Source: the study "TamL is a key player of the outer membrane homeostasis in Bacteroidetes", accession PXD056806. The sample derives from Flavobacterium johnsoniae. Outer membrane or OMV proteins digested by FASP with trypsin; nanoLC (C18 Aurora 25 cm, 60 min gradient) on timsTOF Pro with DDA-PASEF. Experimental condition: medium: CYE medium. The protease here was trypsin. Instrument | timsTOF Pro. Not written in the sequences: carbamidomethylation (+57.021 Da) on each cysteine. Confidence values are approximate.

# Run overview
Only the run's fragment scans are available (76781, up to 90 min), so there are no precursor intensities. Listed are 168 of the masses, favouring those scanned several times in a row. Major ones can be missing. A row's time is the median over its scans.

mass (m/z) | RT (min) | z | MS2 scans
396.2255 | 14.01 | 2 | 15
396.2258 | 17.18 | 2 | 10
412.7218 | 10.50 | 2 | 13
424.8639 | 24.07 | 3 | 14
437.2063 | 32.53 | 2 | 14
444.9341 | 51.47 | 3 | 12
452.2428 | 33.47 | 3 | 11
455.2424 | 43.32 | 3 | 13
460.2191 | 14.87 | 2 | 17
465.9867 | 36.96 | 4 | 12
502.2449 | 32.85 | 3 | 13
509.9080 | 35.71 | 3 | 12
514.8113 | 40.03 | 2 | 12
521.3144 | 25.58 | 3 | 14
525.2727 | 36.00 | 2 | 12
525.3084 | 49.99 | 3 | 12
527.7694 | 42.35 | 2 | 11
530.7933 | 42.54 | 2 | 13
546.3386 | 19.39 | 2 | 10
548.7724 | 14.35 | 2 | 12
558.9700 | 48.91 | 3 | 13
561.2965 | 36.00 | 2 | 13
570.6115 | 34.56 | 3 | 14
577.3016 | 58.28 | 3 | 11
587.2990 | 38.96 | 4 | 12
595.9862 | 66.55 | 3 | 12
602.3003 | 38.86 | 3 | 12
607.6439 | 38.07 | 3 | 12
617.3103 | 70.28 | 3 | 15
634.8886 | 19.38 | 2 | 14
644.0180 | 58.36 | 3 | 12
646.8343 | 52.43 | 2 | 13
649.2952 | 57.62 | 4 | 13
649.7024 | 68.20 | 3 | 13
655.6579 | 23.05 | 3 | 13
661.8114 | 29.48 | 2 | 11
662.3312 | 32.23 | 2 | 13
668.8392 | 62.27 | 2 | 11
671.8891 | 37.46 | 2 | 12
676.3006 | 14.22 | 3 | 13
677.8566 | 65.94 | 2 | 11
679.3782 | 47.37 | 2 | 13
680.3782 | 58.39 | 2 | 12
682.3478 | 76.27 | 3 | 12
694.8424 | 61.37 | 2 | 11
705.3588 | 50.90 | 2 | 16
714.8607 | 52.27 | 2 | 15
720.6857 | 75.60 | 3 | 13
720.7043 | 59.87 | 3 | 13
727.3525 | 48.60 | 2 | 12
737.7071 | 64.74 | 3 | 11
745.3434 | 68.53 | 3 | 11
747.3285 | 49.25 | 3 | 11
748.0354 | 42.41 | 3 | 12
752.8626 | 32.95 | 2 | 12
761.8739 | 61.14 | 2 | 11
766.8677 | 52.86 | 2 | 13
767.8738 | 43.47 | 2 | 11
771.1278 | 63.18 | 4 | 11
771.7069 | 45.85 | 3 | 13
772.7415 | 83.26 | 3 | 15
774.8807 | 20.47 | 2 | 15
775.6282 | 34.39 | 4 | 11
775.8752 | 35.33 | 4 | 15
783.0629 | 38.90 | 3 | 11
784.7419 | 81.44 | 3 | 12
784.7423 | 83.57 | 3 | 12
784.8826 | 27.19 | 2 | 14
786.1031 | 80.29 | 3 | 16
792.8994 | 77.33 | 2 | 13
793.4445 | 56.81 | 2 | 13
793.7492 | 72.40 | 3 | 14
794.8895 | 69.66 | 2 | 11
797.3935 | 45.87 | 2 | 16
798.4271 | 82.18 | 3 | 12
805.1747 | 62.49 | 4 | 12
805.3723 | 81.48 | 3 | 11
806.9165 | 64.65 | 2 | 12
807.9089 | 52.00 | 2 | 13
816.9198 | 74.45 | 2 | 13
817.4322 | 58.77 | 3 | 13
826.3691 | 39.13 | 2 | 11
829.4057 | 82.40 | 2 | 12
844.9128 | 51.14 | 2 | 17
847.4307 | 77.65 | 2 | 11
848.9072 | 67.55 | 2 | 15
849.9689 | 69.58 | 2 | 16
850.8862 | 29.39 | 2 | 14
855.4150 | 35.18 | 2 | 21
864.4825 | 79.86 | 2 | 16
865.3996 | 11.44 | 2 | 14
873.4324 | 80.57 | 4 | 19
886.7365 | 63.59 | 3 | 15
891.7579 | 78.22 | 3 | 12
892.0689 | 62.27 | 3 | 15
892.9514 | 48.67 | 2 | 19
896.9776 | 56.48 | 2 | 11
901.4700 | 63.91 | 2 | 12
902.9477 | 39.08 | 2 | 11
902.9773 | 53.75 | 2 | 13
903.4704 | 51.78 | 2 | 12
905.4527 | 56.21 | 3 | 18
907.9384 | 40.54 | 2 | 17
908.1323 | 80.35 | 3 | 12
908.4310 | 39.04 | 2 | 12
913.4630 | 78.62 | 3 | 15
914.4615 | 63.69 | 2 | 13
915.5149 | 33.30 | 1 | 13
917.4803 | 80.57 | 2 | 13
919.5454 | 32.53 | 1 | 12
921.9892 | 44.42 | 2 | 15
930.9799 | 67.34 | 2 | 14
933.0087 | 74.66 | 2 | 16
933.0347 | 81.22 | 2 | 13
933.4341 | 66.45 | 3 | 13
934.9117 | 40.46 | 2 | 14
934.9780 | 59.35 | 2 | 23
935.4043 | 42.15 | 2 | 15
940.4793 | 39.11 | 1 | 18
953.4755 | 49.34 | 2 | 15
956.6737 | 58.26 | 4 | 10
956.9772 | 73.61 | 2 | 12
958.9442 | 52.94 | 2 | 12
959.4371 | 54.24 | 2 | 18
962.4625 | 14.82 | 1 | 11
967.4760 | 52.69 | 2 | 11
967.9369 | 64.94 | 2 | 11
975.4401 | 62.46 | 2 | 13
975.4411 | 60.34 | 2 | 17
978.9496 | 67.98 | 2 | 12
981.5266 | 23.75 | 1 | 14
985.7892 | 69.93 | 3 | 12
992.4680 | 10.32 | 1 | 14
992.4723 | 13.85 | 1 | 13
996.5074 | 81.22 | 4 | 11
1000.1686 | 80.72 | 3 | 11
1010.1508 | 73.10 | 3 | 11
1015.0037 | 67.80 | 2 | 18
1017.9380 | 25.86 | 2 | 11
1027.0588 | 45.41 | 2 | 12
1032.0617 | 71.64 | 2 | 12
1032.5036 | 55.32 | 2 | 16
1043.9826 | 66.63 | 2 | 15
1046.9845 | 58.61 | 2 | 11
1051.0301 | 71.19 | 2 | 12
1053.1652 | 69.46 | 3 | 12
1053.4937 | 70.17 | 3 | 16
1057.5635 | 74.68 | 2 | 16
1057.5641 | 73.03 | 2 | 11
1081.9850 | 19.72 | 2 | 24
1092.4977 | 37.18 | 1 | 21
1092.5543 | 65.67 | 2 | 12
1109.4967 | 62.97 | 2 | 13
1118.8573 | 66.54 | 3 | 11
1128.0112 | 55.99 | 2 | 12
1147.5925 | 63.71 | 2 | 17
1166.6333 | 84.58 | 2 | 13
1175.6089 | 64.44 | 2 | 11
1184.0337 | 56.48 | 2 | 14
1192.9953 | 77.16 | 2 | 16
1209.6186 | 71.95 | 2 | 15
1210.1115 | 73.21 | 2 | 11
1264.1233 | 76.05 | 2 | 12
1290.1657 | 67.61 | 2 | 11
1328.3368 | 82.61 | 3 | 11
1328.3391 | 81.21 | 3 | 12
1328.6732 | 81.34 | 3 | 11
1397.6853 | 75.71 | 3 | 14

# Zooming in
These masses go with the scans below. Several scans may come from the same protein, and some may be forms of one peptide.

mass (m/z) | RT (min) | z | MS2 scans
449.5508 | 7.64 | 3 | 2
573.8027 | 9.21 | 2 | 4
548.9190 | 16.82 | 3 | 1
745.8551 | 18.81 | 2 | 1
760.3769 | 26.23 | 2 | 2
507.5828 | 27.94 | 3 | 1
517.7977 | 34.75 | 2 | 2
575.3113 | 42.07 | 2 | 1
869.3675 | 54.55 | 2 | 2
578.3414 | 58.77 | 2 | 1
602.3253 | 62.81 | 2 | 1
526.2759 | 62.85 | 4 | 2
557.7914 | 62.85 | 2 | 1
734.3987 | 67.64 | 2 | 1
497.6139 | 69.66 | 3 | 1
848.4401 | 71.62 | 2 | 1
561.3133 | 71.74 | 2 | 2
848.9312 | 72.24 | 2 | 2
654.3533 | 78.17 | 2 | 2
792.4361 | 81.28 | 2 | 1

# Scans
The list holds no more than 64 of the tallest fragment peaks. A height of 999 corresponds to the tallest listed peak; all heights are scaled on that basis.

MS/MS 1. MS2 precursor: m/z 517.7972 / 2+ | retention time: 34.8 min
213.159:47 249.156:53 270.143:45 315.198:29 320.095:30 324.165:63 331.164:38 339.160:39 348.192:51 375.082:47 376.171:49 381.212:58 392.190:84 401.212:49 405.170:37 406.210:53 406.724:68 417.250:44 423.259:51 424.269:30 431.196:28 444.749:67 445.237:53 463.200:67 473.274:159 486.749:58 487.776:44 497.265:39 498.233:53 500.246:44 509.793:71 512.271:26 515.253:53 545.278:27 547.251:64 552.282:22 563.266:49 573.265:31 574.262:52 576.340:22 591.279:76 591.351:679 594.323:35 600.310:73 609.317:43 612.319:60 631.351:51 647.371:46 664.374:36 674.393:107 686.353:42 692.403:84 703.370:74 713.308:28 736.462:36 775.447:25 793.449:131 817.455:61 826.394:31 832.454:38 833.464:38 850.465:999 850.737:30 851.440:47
Identified fragments:
423.259	y3
591.351	y5
692.403	y6
793.449	y7
850.465	y8
674.393	y6-H2O
775.447	y7-H2O
832.454	y8-H2O
473.274	y9-H2O²⁺
594.323	b7-H2O
270.143	internal TPA
348.192	internal AYI
833.464	y8-H2O+i
Sequences that fit: {"AIGTTPAYIK": "confident"}
From: Peptidase M56, BlaR1 (Fjoh_3210, A5FEY9)

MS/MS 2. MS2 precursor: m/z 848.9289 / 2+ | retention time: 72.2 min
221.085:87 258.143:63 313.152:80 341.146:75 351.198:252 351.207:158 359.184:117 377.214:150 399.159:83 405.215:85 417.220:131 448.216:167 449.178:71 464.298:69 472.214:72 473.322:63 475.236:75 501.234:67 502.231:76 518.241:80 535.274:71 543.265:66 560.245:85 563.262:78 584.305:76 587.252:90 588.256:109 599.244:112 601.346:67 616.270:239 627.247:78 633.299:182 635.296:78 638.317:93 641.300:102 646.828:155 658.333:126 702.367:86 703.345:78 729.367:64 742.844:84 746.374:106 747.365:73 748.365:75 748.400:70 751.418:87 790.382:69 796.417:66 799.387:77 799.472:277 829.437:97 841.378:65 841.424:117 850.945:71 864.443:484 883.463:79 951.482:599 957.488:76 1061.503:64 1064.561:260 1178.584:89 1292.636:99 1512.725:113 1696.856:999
Identified fragments:
351.207	y3
864.443	y8
951.482	y9
1064.561	y10
1178.584	y11
1292.636	y12
646.828	y12²⁺
1512.725	y14
405.215	b4
633.299	b6
746.374	b7
638.317	y12-NH3²⁺
748.365	y14-NH3²⁺
502.231	b5-NH3
616.270	b6-NH3
729.367	b7-NH3
1696.856	precursor
448.216	internal LGYN
449.178	internal GYNN
Sequences that fit: {"ALGYNNLSN[+0.9840]GDLIGFK": "leaning"}
From: Peptidase M56, BlaR1 (Fjoh_3210, A5FEY9), if the peptide is right

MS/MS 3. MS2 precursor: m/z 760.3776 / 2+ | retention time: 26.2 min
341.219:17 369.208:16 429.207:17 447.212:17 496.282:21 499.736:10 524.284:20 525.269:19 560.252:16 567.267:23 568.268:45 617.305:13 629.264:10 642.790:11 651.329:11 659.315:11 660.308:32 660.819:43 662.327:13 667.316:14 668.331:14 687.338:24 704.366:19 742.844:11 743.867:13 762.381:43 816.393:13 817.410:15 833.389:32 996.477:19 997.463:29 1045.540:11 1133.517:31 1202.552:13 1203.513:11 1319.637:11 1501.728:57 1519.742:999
Identified fragments:
447.212	y4
704.366	y7
833.389	y8
996.477	y9
1133.517	y10
567.267	y10²⁺
1319.637	y12
660.308	y12²⁺
524.284	b5
687.338	b6
816.393	b7
1202.552	b11
429.207	y4-H2O
369.208	b4-H2O
1519.742	precursor
Sequences that fit: {"TVSVHYEGSLENGK": "confident"}
From: Peptidyl-prolyl cis-trans isomerase (Fjoh_2191, A5FHU6)

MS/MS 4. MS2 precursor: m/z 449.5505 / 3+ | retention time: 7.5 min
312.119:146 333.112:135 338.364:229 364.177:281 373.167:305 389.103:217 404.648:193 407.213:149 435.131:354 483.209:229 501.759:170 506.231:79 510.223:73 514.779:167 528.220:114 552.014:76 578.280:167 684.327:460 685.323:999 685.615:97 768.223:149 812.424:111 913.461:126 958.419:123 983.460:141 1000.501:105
Identified fragments:
684.327	y6
812.424	y7
913.461	y8
1000.501	y9
483.209	y4-NH3
983.460	y9-NH3
Sequences that fit: {"MNTSTKPSHMGR": "fairly confident"}
From: Transcriptional regulator, XRE family (Fjoh_3628, A5FDT1)

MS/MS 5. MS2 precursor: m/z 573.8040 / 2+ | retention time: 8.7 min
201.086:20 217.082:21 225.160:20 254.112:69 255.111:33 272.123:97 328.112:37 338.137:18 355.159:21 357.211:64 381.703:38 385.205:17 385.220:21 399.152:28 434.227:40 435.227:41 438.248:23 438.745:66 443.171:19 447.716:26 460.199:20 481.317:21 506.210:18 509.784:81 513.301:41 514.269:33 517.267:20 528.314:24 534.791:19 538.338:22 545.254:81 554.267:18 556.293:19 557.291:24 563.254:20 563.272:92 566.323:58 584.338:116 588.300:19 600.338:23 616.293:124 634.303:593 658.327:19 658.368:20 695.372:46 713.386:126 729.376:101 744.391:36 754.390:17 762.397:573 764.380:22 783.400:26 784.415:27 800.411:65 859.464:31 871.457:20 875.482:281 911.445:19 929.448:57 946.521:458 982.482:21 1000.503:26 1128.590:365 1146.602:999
Identified fragments:
434.227	y4
563.272	y5
634.303	y6
762.397	y7
381.703	y7²⁺
875.482	y8
438.248	y8²⁺
946.521	y9
201.086	b2
272.123	b3
385.205	b4
513.301	b5
584.338	b6
713.386	b7
800.411	b8
929.448	b9
1000.503	b10
545.254	y5-H2O
616.293	y6-H2O
744.391	y7-H2O
254.112	b3-H2O
566.323	b6-H2O
695.372	b7-H2O
783.400	b8-NH3
911.445	b9-H2O
982.482	b10-H2O
357.211	a4
1146.602	precursor
217.082	internal ES
Sequences that fit: {"EAALKAESEAK": "confident"}
From: Peptidyl-prolyl cis-trans isomerase (Fjoh_2191, A5FHU6)

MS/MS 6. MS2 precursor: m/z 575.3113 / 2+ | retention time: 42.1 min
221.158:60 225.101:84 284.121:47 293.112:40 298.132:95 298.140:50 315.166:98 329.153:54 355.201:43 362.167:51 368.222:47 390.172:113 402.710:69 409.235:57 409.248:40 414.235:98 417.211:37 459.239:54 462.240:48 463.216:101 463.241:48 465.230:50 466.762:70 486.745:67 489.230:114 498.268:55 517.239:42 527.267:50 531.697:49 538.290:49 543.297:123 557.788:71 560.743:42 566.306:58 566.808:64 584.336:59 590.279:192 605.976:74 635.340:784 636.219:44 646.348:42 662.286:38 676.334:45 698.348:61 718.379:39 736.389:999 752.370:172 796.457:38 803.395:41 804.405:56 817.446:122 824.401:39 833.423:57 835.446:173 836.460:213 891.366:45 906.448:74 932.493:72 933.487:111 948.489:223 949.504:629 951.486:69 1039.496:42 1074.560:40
Identified fragments:
409.248	y3
538.290	y4
635.340	y5
736.389	y6
835.446	y7
949.504	y8
315.166	b3
414.235	b4
718.379	y6-H2O
817.446	y7-H2O
298.140	b3-NH3
566.306	precursor-H2O²⁺
566.808	precursor-NH3²⁺
293.112	internal EY
Sequences that fit: {"SLNVTPEYVK": "confident"}
From: Peptidase M56, BlaR1 (Fjoh_3210, A5FEY9)

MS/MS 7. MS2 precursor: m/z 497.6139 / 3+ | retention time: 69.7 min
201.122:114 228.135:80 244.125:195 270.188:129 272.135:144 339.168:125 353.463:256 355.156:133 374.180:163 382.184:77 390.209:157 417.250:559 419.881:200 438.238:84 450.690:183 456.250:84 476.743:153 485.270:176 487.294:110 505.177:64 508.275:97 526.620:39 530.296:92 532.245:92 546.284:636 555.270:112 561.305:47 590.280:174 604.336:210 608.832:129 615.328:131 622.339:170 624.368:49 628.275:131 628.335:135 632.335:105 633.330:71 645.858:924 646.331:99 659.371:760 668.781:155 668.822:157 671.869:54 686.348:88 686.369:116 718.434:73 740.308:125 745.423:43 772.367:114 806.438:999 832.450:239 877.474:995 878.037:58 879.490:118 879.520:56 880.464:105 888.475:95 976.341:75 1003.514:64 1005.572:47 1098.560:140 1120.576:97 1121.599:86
Identified fragments:
417.250	y3
546.284	y4
659.371	y5
806.438	y6
877.474	y7
1005.572	y8
645.858	y11²⁺
201.122	b2
832.450	b8
608.832	y10-NH3²⁺
Sequences that fit: {"SLGIDKAFIEEIR": "confident"}
From: Peptidase M56, BlaR1 (Fjoh_3210, A5FEY9)

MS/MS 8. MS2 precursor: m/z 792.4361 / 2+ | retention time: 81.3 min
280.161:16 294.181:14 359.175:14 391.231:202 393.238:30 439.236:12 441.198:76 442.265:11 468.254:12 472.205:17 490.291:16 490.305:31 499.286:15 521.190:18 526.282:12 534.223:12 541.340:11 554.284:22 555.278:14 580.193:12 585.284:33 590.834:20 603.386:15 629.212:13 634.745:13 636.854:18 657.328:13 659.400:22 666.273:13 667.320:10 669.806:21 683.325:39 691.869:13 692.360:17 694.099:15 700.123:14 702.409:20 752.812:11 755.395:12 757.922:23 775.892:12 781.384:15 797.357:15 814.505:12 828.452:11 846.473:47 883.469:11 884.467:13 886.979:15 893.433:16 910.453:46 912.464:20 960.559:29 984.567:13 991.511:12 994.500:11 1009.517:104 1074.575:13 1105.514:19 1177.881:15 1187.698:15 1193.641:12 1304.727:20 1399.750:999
Identified fragments:
294.181	y2
391.231	y3
490.305	y4
603.386	y5
846.473	y7
1074.575	y9
1399.750	y12
1193.641	b11
828.452	y7-H2O
691.869	y12-NH3²⁺
441.198	internal PDID
472.205	internal DLEN
554.284	internal PDIDL
683.325	internal PDIDLE
Sequences that fit: {"AIPDIDLENLVPFK": "confident"}
From: Peptidase M56, BlaR1 (Fjoh_3210, A5FEY9)

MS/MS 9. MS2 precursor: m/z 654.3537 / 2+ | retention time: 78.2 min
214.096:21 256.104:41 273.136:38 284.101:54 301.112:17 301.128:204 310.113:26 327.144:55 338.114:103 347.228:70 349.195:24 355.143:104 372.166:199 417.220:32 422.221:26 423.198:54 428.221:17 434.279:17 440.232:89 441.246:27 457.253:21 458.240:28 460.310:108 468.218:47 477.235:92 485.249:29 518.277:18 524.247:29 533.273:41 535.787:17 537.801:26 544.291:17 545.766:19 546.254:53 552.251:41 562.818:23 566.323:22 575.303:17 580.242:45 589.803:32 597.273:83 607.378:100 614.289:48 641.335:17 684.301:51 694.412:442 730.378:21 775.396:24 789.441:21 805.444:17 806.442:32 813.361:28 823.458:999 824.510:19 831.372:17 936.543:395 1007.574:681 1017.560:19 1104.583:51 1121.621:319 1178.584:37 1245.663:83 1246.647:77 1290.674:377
Identified fragments:
347.228	y3
460.310	y4
607.378	y5
694.412	y6
823.458	y7
936.543	y8
1007.574	y9
1121.621	y10
301.128	b2
372.166	b3
485.249	b4
614.289	b5
805.444	y7-H2O
1104.583	y10-NH3
284.101	b2-NH3
355.143	b3-NH3
468.218	b4-NH3
597.273	b5-NH3
684.301	b6-NH3
831.372	b7-NH3
273.136	a2
457.253	a4
477.235	internal IESF
Sequences that fit: {"WNAIESFISLK": "confident"}
From: Peptidyl-prolyl cis-trans isomerase (Fjoh_2191, A5FHU6)

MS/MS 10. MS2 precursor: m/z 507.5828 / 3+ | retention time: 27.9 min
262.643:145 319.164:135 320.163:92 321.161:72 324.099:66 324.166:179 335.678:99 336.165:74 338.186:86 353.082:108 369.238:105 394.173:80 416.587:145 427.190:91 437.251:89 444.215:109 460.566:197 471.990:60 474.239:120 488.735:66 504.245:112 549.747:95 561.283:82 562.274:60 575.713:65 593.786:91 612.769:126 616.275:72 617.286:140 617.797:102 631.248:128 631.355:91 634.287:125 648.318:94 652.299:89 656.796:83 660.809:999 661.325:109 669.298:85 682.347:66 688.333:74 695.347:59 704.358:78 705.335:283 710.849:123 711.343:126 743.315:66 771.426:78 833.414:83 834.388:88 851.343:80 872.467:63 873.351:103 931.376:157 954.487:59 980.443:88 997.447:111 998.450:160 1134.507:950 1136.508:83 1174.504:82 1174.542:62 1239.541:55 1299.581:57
Compared with scan 3, this peptide measures about 0.99 Da heavier. Moved by the same mass, divided by the ion's charge: scan 3's y8 to 834.388, y9 to 997.447, y10 to 1134.507, y12²⁺ to 660.809.
Identified fragments:
319.164	y3
561.283	y5
648.318	y6
705.335	y7
834.388	y8
997.447	y9
1134.507	y10
617.286	y11²⁺
660.809	y12²⁺
262.643	b5²⁺
652.299	y12-NH3²⁺
1299.581	b12-H2O
324.166	internal SVH
Sequences that fit: {"TVSVHYEGSLEN[+0.9840]GK": "fairly confident"}
From: Peptidyl-prolyl cis-trans isomerase (Fjoh_2191, A5FHU6)

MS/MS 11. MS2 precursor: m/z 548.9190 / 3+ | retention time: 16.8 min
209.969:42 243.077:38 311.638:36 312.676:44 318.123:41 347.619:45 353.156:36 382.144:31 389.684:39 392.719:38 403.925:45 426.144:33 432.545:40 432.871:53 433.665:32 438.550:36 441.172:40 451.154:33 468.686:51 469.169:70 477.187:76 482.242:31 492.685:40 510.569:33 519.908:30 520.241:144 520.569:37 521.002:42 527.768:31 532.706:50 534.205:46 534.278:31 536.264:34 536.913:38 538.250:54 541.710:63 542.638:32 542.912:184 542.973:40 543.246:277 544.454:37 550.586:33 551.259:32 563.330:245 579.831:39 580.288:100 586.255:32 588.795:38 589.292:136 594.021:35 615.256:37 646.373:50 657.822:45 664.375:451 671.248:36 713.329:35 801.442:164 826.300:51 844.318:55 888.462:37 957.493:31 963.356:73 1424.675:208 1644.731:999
Identified fragments:
563.330	y4
664.375	y5
801.442	y6
888.462	y7
588.795	y10²⁺
438.550	y11³⁺
519.908	y13³⁺
469.169	b4
844.318	b8
541.710	b10²⁺
615.256	b11²⁺
646.373	y5-H2O
957.493	y8-H2O
536.264	y9-H2O²⁺
580.288	y10-NH3²⁺
1424.675	y12-H2O
713.329	y12-NH3²⁺
451.154	b4-H2O
826.300	b8-H2O
963.356	b9-H2O
532.706	b10-H2O²⁺
441.172	a4
542.912	precursor-H2O³⁺
543.246	precursor-NH3³⁺
1644.731	precursor
Sequences that fit: {"SDEHSNSSHTFQLR": "fairly confident"}
From: Peptidase M56, BlaR1 (Fjoh_3210, A5FEY9)

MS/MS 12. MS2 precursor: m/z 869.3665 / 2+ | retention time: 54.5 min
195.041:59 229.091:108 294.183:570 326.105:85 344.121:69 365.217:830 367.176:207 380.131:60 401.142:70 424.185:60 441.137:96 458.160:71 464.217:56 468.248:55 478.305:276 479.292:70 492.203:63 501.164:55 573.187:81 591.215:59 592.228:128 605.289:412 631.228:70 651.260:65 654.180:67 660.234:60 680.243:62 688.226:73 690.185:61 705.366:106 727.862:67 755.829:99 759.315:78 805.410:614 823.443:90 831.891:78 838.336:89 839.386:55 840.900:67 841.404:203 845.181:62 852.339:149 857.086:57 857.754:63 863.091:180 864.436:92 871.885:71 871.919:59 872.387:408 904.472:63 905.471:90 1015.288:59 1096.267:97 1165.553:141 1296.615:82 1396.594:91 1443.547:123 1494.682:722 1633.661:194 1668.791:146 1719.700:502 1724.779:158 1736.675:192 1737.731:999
Identified fragments:
294.183	y2
365.217	y3
478.305	y4
1165.553	y10
229.091	b2
458.160	b4
573.187	b5
326.105	b3-NH3
441.137	b4-NH3
1015.288	b9-NH3
344.121	internal NND
Sequences that fit: {"NNNDDNDDDDIIAFK": "fairly confident"}
From: Peptidase M56, BlaR1 (Fjoh_3210, A5FEY9)

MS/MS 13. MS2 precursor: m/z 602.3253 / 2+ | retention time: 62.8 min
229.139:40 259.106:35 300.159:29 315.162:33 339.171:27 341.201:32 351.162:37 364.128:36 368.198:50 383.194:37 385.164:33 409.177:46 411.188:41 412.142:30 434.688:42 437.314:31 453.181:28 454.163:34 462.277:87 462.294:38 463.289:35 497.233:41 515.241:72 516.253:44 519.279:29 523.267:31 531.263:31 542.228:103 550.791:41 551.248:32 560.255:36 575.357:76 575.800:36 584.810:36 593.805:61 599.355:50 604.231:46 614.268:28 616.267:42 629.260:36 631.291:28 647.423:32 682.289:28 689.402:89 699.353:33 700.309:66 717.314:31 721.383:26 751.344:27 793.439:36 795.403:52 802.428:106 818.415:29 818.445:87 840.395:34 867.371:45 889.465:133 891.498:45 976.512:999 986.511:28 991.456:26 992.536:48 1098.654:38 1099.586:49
Identified fragments:
462.277	y4
575.357	y5
689.402	y6
818.445	y7
889.465	y8
976.512	y9
315.162	b3
515.241	b5
368.198	b4-H2O
497.233	b5-H2O
593.805	precursor-NH3²⁺
Sequences that fit: {"NISAENLMALK": "confident"}
From: Peptidase M56, BlaR1 (Fjoh_3210, A5FEY9)

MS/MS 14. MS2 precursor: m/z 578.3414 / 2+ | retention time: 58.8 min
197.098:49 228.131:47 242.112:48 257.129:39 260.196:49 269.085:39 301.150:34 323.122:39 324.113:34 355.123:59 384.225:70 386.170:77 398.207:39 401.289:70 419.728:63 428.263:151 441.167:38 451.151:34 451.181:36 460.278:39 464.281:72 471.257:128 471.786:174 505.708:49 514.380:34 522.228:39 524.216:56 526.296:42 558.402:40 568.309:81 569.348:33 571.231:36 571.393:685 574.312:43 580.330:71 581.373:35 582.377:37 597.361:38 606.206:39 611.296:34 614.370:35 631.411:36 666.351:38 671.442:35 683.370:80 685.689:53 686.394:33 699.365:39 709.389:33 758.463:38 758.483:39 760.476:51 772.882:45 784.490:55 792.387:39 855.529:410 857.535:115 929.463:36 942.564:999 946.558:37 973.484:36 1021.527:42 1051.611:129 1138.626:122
Identified fragments:
260.196	y2
671.442	y6
758.483	y7
855.529	y8
428.263	y8²⁺
942.564	y9
471.786	y9²⁺
301.150	b3
398.207	b4
Sequences that fit: {"NVSPSNIIALK": "confident"}
From: Peptidase M56, BlaR1 (Fjoh_3210, A5FEY9)

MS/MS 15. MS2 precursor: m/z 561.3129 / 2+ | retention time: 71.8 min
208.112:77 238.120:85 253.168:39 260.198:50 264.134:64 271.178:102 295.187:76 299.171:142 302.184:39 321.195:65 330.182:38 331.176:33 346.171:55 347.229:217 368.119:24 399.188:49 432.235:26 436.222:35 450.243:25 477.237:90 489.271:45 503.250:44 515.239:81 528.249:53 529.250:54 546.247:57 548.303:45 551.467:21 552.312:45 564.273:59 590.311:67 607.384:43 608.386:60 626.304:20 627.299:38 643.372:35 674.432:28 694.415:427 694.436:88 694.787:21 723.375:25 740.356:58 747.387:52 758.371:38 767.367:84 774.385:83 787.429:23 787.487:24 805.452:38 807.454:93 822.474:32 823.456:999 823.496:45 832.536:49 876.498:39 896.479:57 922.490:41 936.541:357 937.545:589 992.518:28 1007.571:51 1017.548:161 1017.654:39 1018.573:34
Against scan 9, the neutral mass is about 186.08 Da lighter. Recurring here: that scan's y3, y5, y6, y7, y8 and y9. Moved by the same mass: scan 9's b4 to 299.171 (b3 here).
Identified fragments:
260.198	y2
347.229	y3
607.384	y5
694.415	y6
823.456	y7
936.541	y8
1007.571	y9
299.171	b3
295.187	y5-H2O²⁺
805.452	y7-H2O
758.371	b7-NH3
271.178	a3
552.312	precursor-H2O²⁺
477.237	internal IESF
Sequences that fit: {"NAIESFISLK": "confident"}
From: Peptidyl-prolyl cis-trans isomerase (Fjoh_2191, A5FHU6)

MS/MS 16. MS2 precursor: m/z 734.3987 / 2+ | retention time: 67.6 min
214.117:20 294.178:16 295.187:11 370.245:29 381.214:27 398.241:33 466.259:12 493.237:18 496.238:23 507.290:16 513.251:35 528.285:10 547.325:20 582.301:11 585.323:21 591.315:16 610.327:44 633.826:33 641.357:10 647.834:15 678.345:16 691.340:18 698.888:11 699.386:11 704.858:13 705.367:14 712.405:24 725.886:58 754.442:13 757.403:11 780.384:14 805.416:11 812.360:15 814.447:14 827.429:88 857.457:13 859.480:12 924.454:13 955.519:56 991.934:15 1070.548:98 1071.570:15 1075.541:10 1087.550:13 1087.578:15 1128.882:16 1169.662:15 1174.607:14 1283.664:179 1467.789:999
Identified fragments:
294.178	y2
381.214	y3
496.238	y4
827.429	y7
955.519	y8
1070.548	y9
585.323	y10²⁺
1283.664	y11
698.888	y12²⁺
398.241	b4
641.357	b6
712.405	b7
859.480	b8
1087.578	b10
1174.607	b11
591.315	y5-H2O
633.826	y11-NH3²⁺
370.245	a4
725.886	precursor-NH3²⁺
1467.789	precursor
699.386	y12²⁺+i
Sequences that fit: {"ALNVDKAFIDSFK": "confident"}
From: Peptidase M56, BlaR1 (Fjoh_3210, A5FEY9)

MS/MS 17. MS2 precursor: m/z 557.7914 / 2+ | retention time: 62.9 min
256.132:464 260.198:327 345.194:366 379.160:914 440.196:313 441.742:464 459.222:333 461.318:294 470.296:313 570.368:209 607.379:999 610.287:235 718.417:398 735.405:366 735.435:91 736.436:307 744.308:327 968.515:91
Identified fragments:
260.198	y2
607.379	y5
735.435	y6
718.417	y6-NH3
968.515	y8-NH3
379.160	internal SYQ
Sequences that fit: {"ESYQFSLLK": "fairly confident"}
From: Peptidase M56, BlaR1 (Fjoh_3210, A5FEY9)

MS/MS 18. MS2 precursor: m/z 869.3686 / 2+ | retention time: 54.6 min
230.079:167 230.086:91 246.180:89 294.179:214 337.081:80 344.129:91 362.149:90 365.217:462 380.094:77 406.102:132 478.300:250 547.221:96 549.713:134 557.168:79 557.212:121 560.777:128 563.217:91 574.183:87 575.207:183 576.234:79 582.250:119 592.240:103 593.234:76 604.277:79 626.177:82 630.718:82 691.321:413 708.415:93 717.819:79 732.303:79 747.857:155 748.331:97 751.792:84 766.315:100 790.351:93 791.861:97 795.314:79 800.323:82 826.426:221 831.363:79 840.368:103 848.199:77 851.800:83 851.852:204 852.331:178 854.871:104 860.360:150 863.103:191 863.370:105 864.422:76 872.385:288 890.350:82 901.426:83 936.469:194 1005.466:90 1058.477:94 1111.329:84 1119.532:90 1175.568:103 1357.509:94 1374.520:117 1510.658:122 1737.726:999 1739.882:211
Same precursor as scan 12 and at about the same time. Recurring here: scan 12's y2, y3 and y4.
Identified fragments:
294.179	y2
365.217	y3
478.300	y4
936.469	y8
860.360	precursor-H2O²⁺
1737.726	precursor
Sequences that fit: {"NNNDDNDDDDIIAFK": "fairly confident"}
From: Peptidase M56, BlaR1 (Fjoh_3210, A5FEY9)

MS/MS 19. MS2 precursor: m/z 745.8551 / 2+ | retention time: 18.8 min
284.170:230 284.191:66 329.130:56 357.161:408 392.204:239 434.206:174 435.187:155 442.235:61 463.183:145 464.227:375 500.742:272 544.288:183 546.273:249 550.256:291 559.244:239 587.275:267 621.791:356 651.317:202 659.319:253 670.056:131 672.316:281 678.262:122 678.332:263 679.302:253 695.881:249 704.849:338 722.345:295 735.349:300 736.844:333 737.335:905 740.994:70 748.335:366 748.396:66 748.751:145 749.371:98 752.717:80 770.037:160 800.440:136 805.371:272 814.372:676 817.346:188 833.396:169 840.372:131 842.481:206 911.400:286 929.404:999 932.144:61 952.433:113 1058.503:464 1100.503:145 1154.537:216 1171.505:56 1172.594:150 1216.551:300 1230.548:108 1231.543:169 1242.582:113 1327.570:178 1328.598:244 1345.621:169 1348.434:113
Identified fragments:
651.317	y6
814.372	y7
929.404	y8
1242.582	y11
621.791	y11²⁺
672.316	y12²⁺
434.206	b4
840.372	b7
550.256	b10²⁺
1230.548	b11
546.273	y5-H2O
911.400	y8-H2O
1154.537	y10-NH3
544.288	b5-H2O
659.319	b6-H2O
1327.570	b12-NH3
736.844	precursor-H2O²⁺
737.335	precursor-NH3²⁺
Sequences that fit: {"FTANKDYSTAMNK": "confident"}
From: Peptidase M56, BlaR1 (Fjoh_3210, A5FEY9)

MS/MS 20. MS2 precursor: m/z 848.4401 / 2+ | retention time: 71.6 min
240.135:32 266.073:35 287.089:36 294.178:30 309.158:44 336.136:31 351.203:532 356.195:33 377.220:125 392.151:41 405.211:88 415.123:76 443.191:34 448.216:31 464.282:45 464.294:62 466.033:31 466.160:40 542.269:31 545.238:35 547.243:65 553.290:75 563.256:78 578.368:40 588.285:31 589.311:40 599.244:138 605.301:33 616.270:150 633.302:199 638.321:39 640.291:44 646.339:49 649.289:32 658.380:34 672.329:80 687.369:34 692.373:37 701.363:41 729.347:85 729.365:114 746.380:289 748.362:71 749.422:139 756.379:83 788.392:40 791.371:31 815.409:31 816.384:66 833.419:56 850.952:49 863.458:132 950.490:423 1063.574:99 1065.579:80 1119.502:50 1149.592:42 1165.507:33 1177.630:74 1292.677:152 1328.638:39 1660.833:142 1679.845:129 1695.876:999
Identified fragments:
294.178	y2
351.203	y3
464.282	y4
749.422	y7
863.458	y8
950.490	y9
1063.574	y10
1177.630	y11
589.311	y11²⁺
646.339	y12²⁺
756.379	y14²⁺
405.211	b4
633.302	b6
746.380	b7
833.419	b8
1119.502	b11
616.270	b6-NH3
729.365	b7-NH3
815.409	b8-H2O
816.384	b8-NH3
1328.638	b13-NH3
605.301	a6
448.216	internal LGYN
Sequences that fit: {"ALGYNNLSNGDLIGFK": "confident"}
From: Peptidase M56, BlaR1 (Fjoh_3210, A5FEY9)

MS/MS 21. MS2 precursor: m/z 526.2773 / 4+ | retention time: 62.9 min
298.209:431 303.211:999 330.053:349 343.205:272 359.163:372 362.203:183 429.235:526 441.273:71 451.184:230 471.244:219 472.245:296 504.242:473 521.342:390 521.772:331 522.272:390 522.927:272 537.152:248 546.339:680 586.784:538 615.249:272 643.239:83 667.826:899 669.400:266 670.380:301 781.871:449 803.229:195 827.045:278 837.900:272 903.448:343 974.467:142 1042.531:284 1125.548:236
Identified fragments:
303.211	y2
546.339	y4
1042.531	y8
521.772	y8²⁺
667.826	y10²⁺
781.871	y12²⁺
298.209	b3
837.900	y13-NH3²⁺
441.273	internal VVIE
471.244	internal VIEE
522.272	y8²⁺+i
Sequences that fit: {"VVVIEEVYEGEYFKDKR": "fairly confident"}
From: Phosphatidylserine decarboxylase (SAMN05444388_105344, A0A1M7BAI2)

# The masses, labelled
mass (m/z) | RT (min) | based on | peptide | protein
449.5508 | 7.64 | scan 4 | MNTSTKPSHMGR | Transcriptional regulator, XRE family (A5FDT1)
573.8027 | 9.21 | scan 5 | EAALKAESEAK | Peptidyl-prolyl cis-trans isomerase (A5FHU6)
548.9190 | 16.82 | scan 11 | SDEHSNSSHTFQLR | Peptidase M56, BlaR1 (A5FEY9)
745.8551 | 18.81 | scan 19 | FTANKDYSTAMNK | Peptidase M56, BlaR1 (A5FEY9)
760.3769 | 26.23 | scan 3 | TVSVHYEGSLENGK | Peptidyl-prolyl cis-trans isomerase (A5FHU6)
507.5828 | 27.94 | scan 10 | TVSVHYEGSLEN[+0.9840]GK | Peptidyl-prolyl cis-trans isomerase (A5FHU6)
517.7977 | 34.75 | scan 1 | AIGTTPAYIK | Peptidase M56, BlaR1 (A5FEY9)
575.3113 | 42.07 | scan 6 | SLNVTPEYVK | Peptidase M56, BlaR1 (A5FEY9)
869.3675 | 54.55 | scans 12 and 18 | NNNDDNDDDDIIAFK | Peptidase M56, BlaR1 (A5FEY9)
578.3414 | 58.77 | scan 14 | NVSPSNIIALK | Peptidase M56, BlaR1 (A5FEY9)
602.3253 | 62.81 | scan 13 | NISAENLMALK | Peptidase M56, BlaR1 (A5FEY9)
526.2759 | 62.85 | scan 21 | VVVIEEVYEGEYFKDKR | Phosphatidylserine decarboxylase (A0A1M7BAI2)
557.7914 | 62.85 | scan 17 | ESYQFSLLK | Peptidase M56, BlaR1 (A5FEY9)
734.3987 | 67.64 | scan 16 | ALNVDKAFIDSFK | Peptidase M56, BlaR1 (A5FEY9)
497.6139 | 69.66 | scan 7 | SLGIDKAFIEEIR | Peptidase M56, BlaR1 (A5FEY9)
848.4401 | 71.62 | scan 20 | ALGYNNLSNGDLIGFK | Peptidase M56, BlaR1 (A5FEY9)
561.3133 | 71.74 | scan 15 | NAIESFISLK | Peptidyl-prolyl cis-trans isomerase (A5FHU6)
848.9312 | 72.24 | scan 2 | ALGYNNLSN[+0.9840]GDLIGFK (uncertain) | Peptidase M56, BlaR1 (A5FEY9), if the peptide is right
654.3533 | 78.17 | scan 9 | WNAIESFISLK | Peptidyl-prolyl cis-trans isomerase (A5FHU6)
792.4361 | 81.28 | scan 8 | AIPDIDLENLVPFK | Peptidase M56, BlaR1 (A5FEY9)

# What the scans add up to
- Scans 1, 6, 7, 8, 11, 12, 13, 14, 16, 17, 18, 19 and 20: 12 peptides of Peptidase M56, BlaR1 (Fjoh_3210, A5FEY9). These scans cover residues 237-245, 345-358, 397-409, 467-493, 499-509, 537-590, 599-609 and 639-648 of its 672 residues. Scan 2 may belong here too.
- Scans 3, 5, 9, 10 and 15: 4 peptides of Peptidyl-prolyl cis-trans isomerase (Fjoh_2191, A5FHU6). These scans cover residues 164-174, 181-191 and 224-237 of its 310 residues.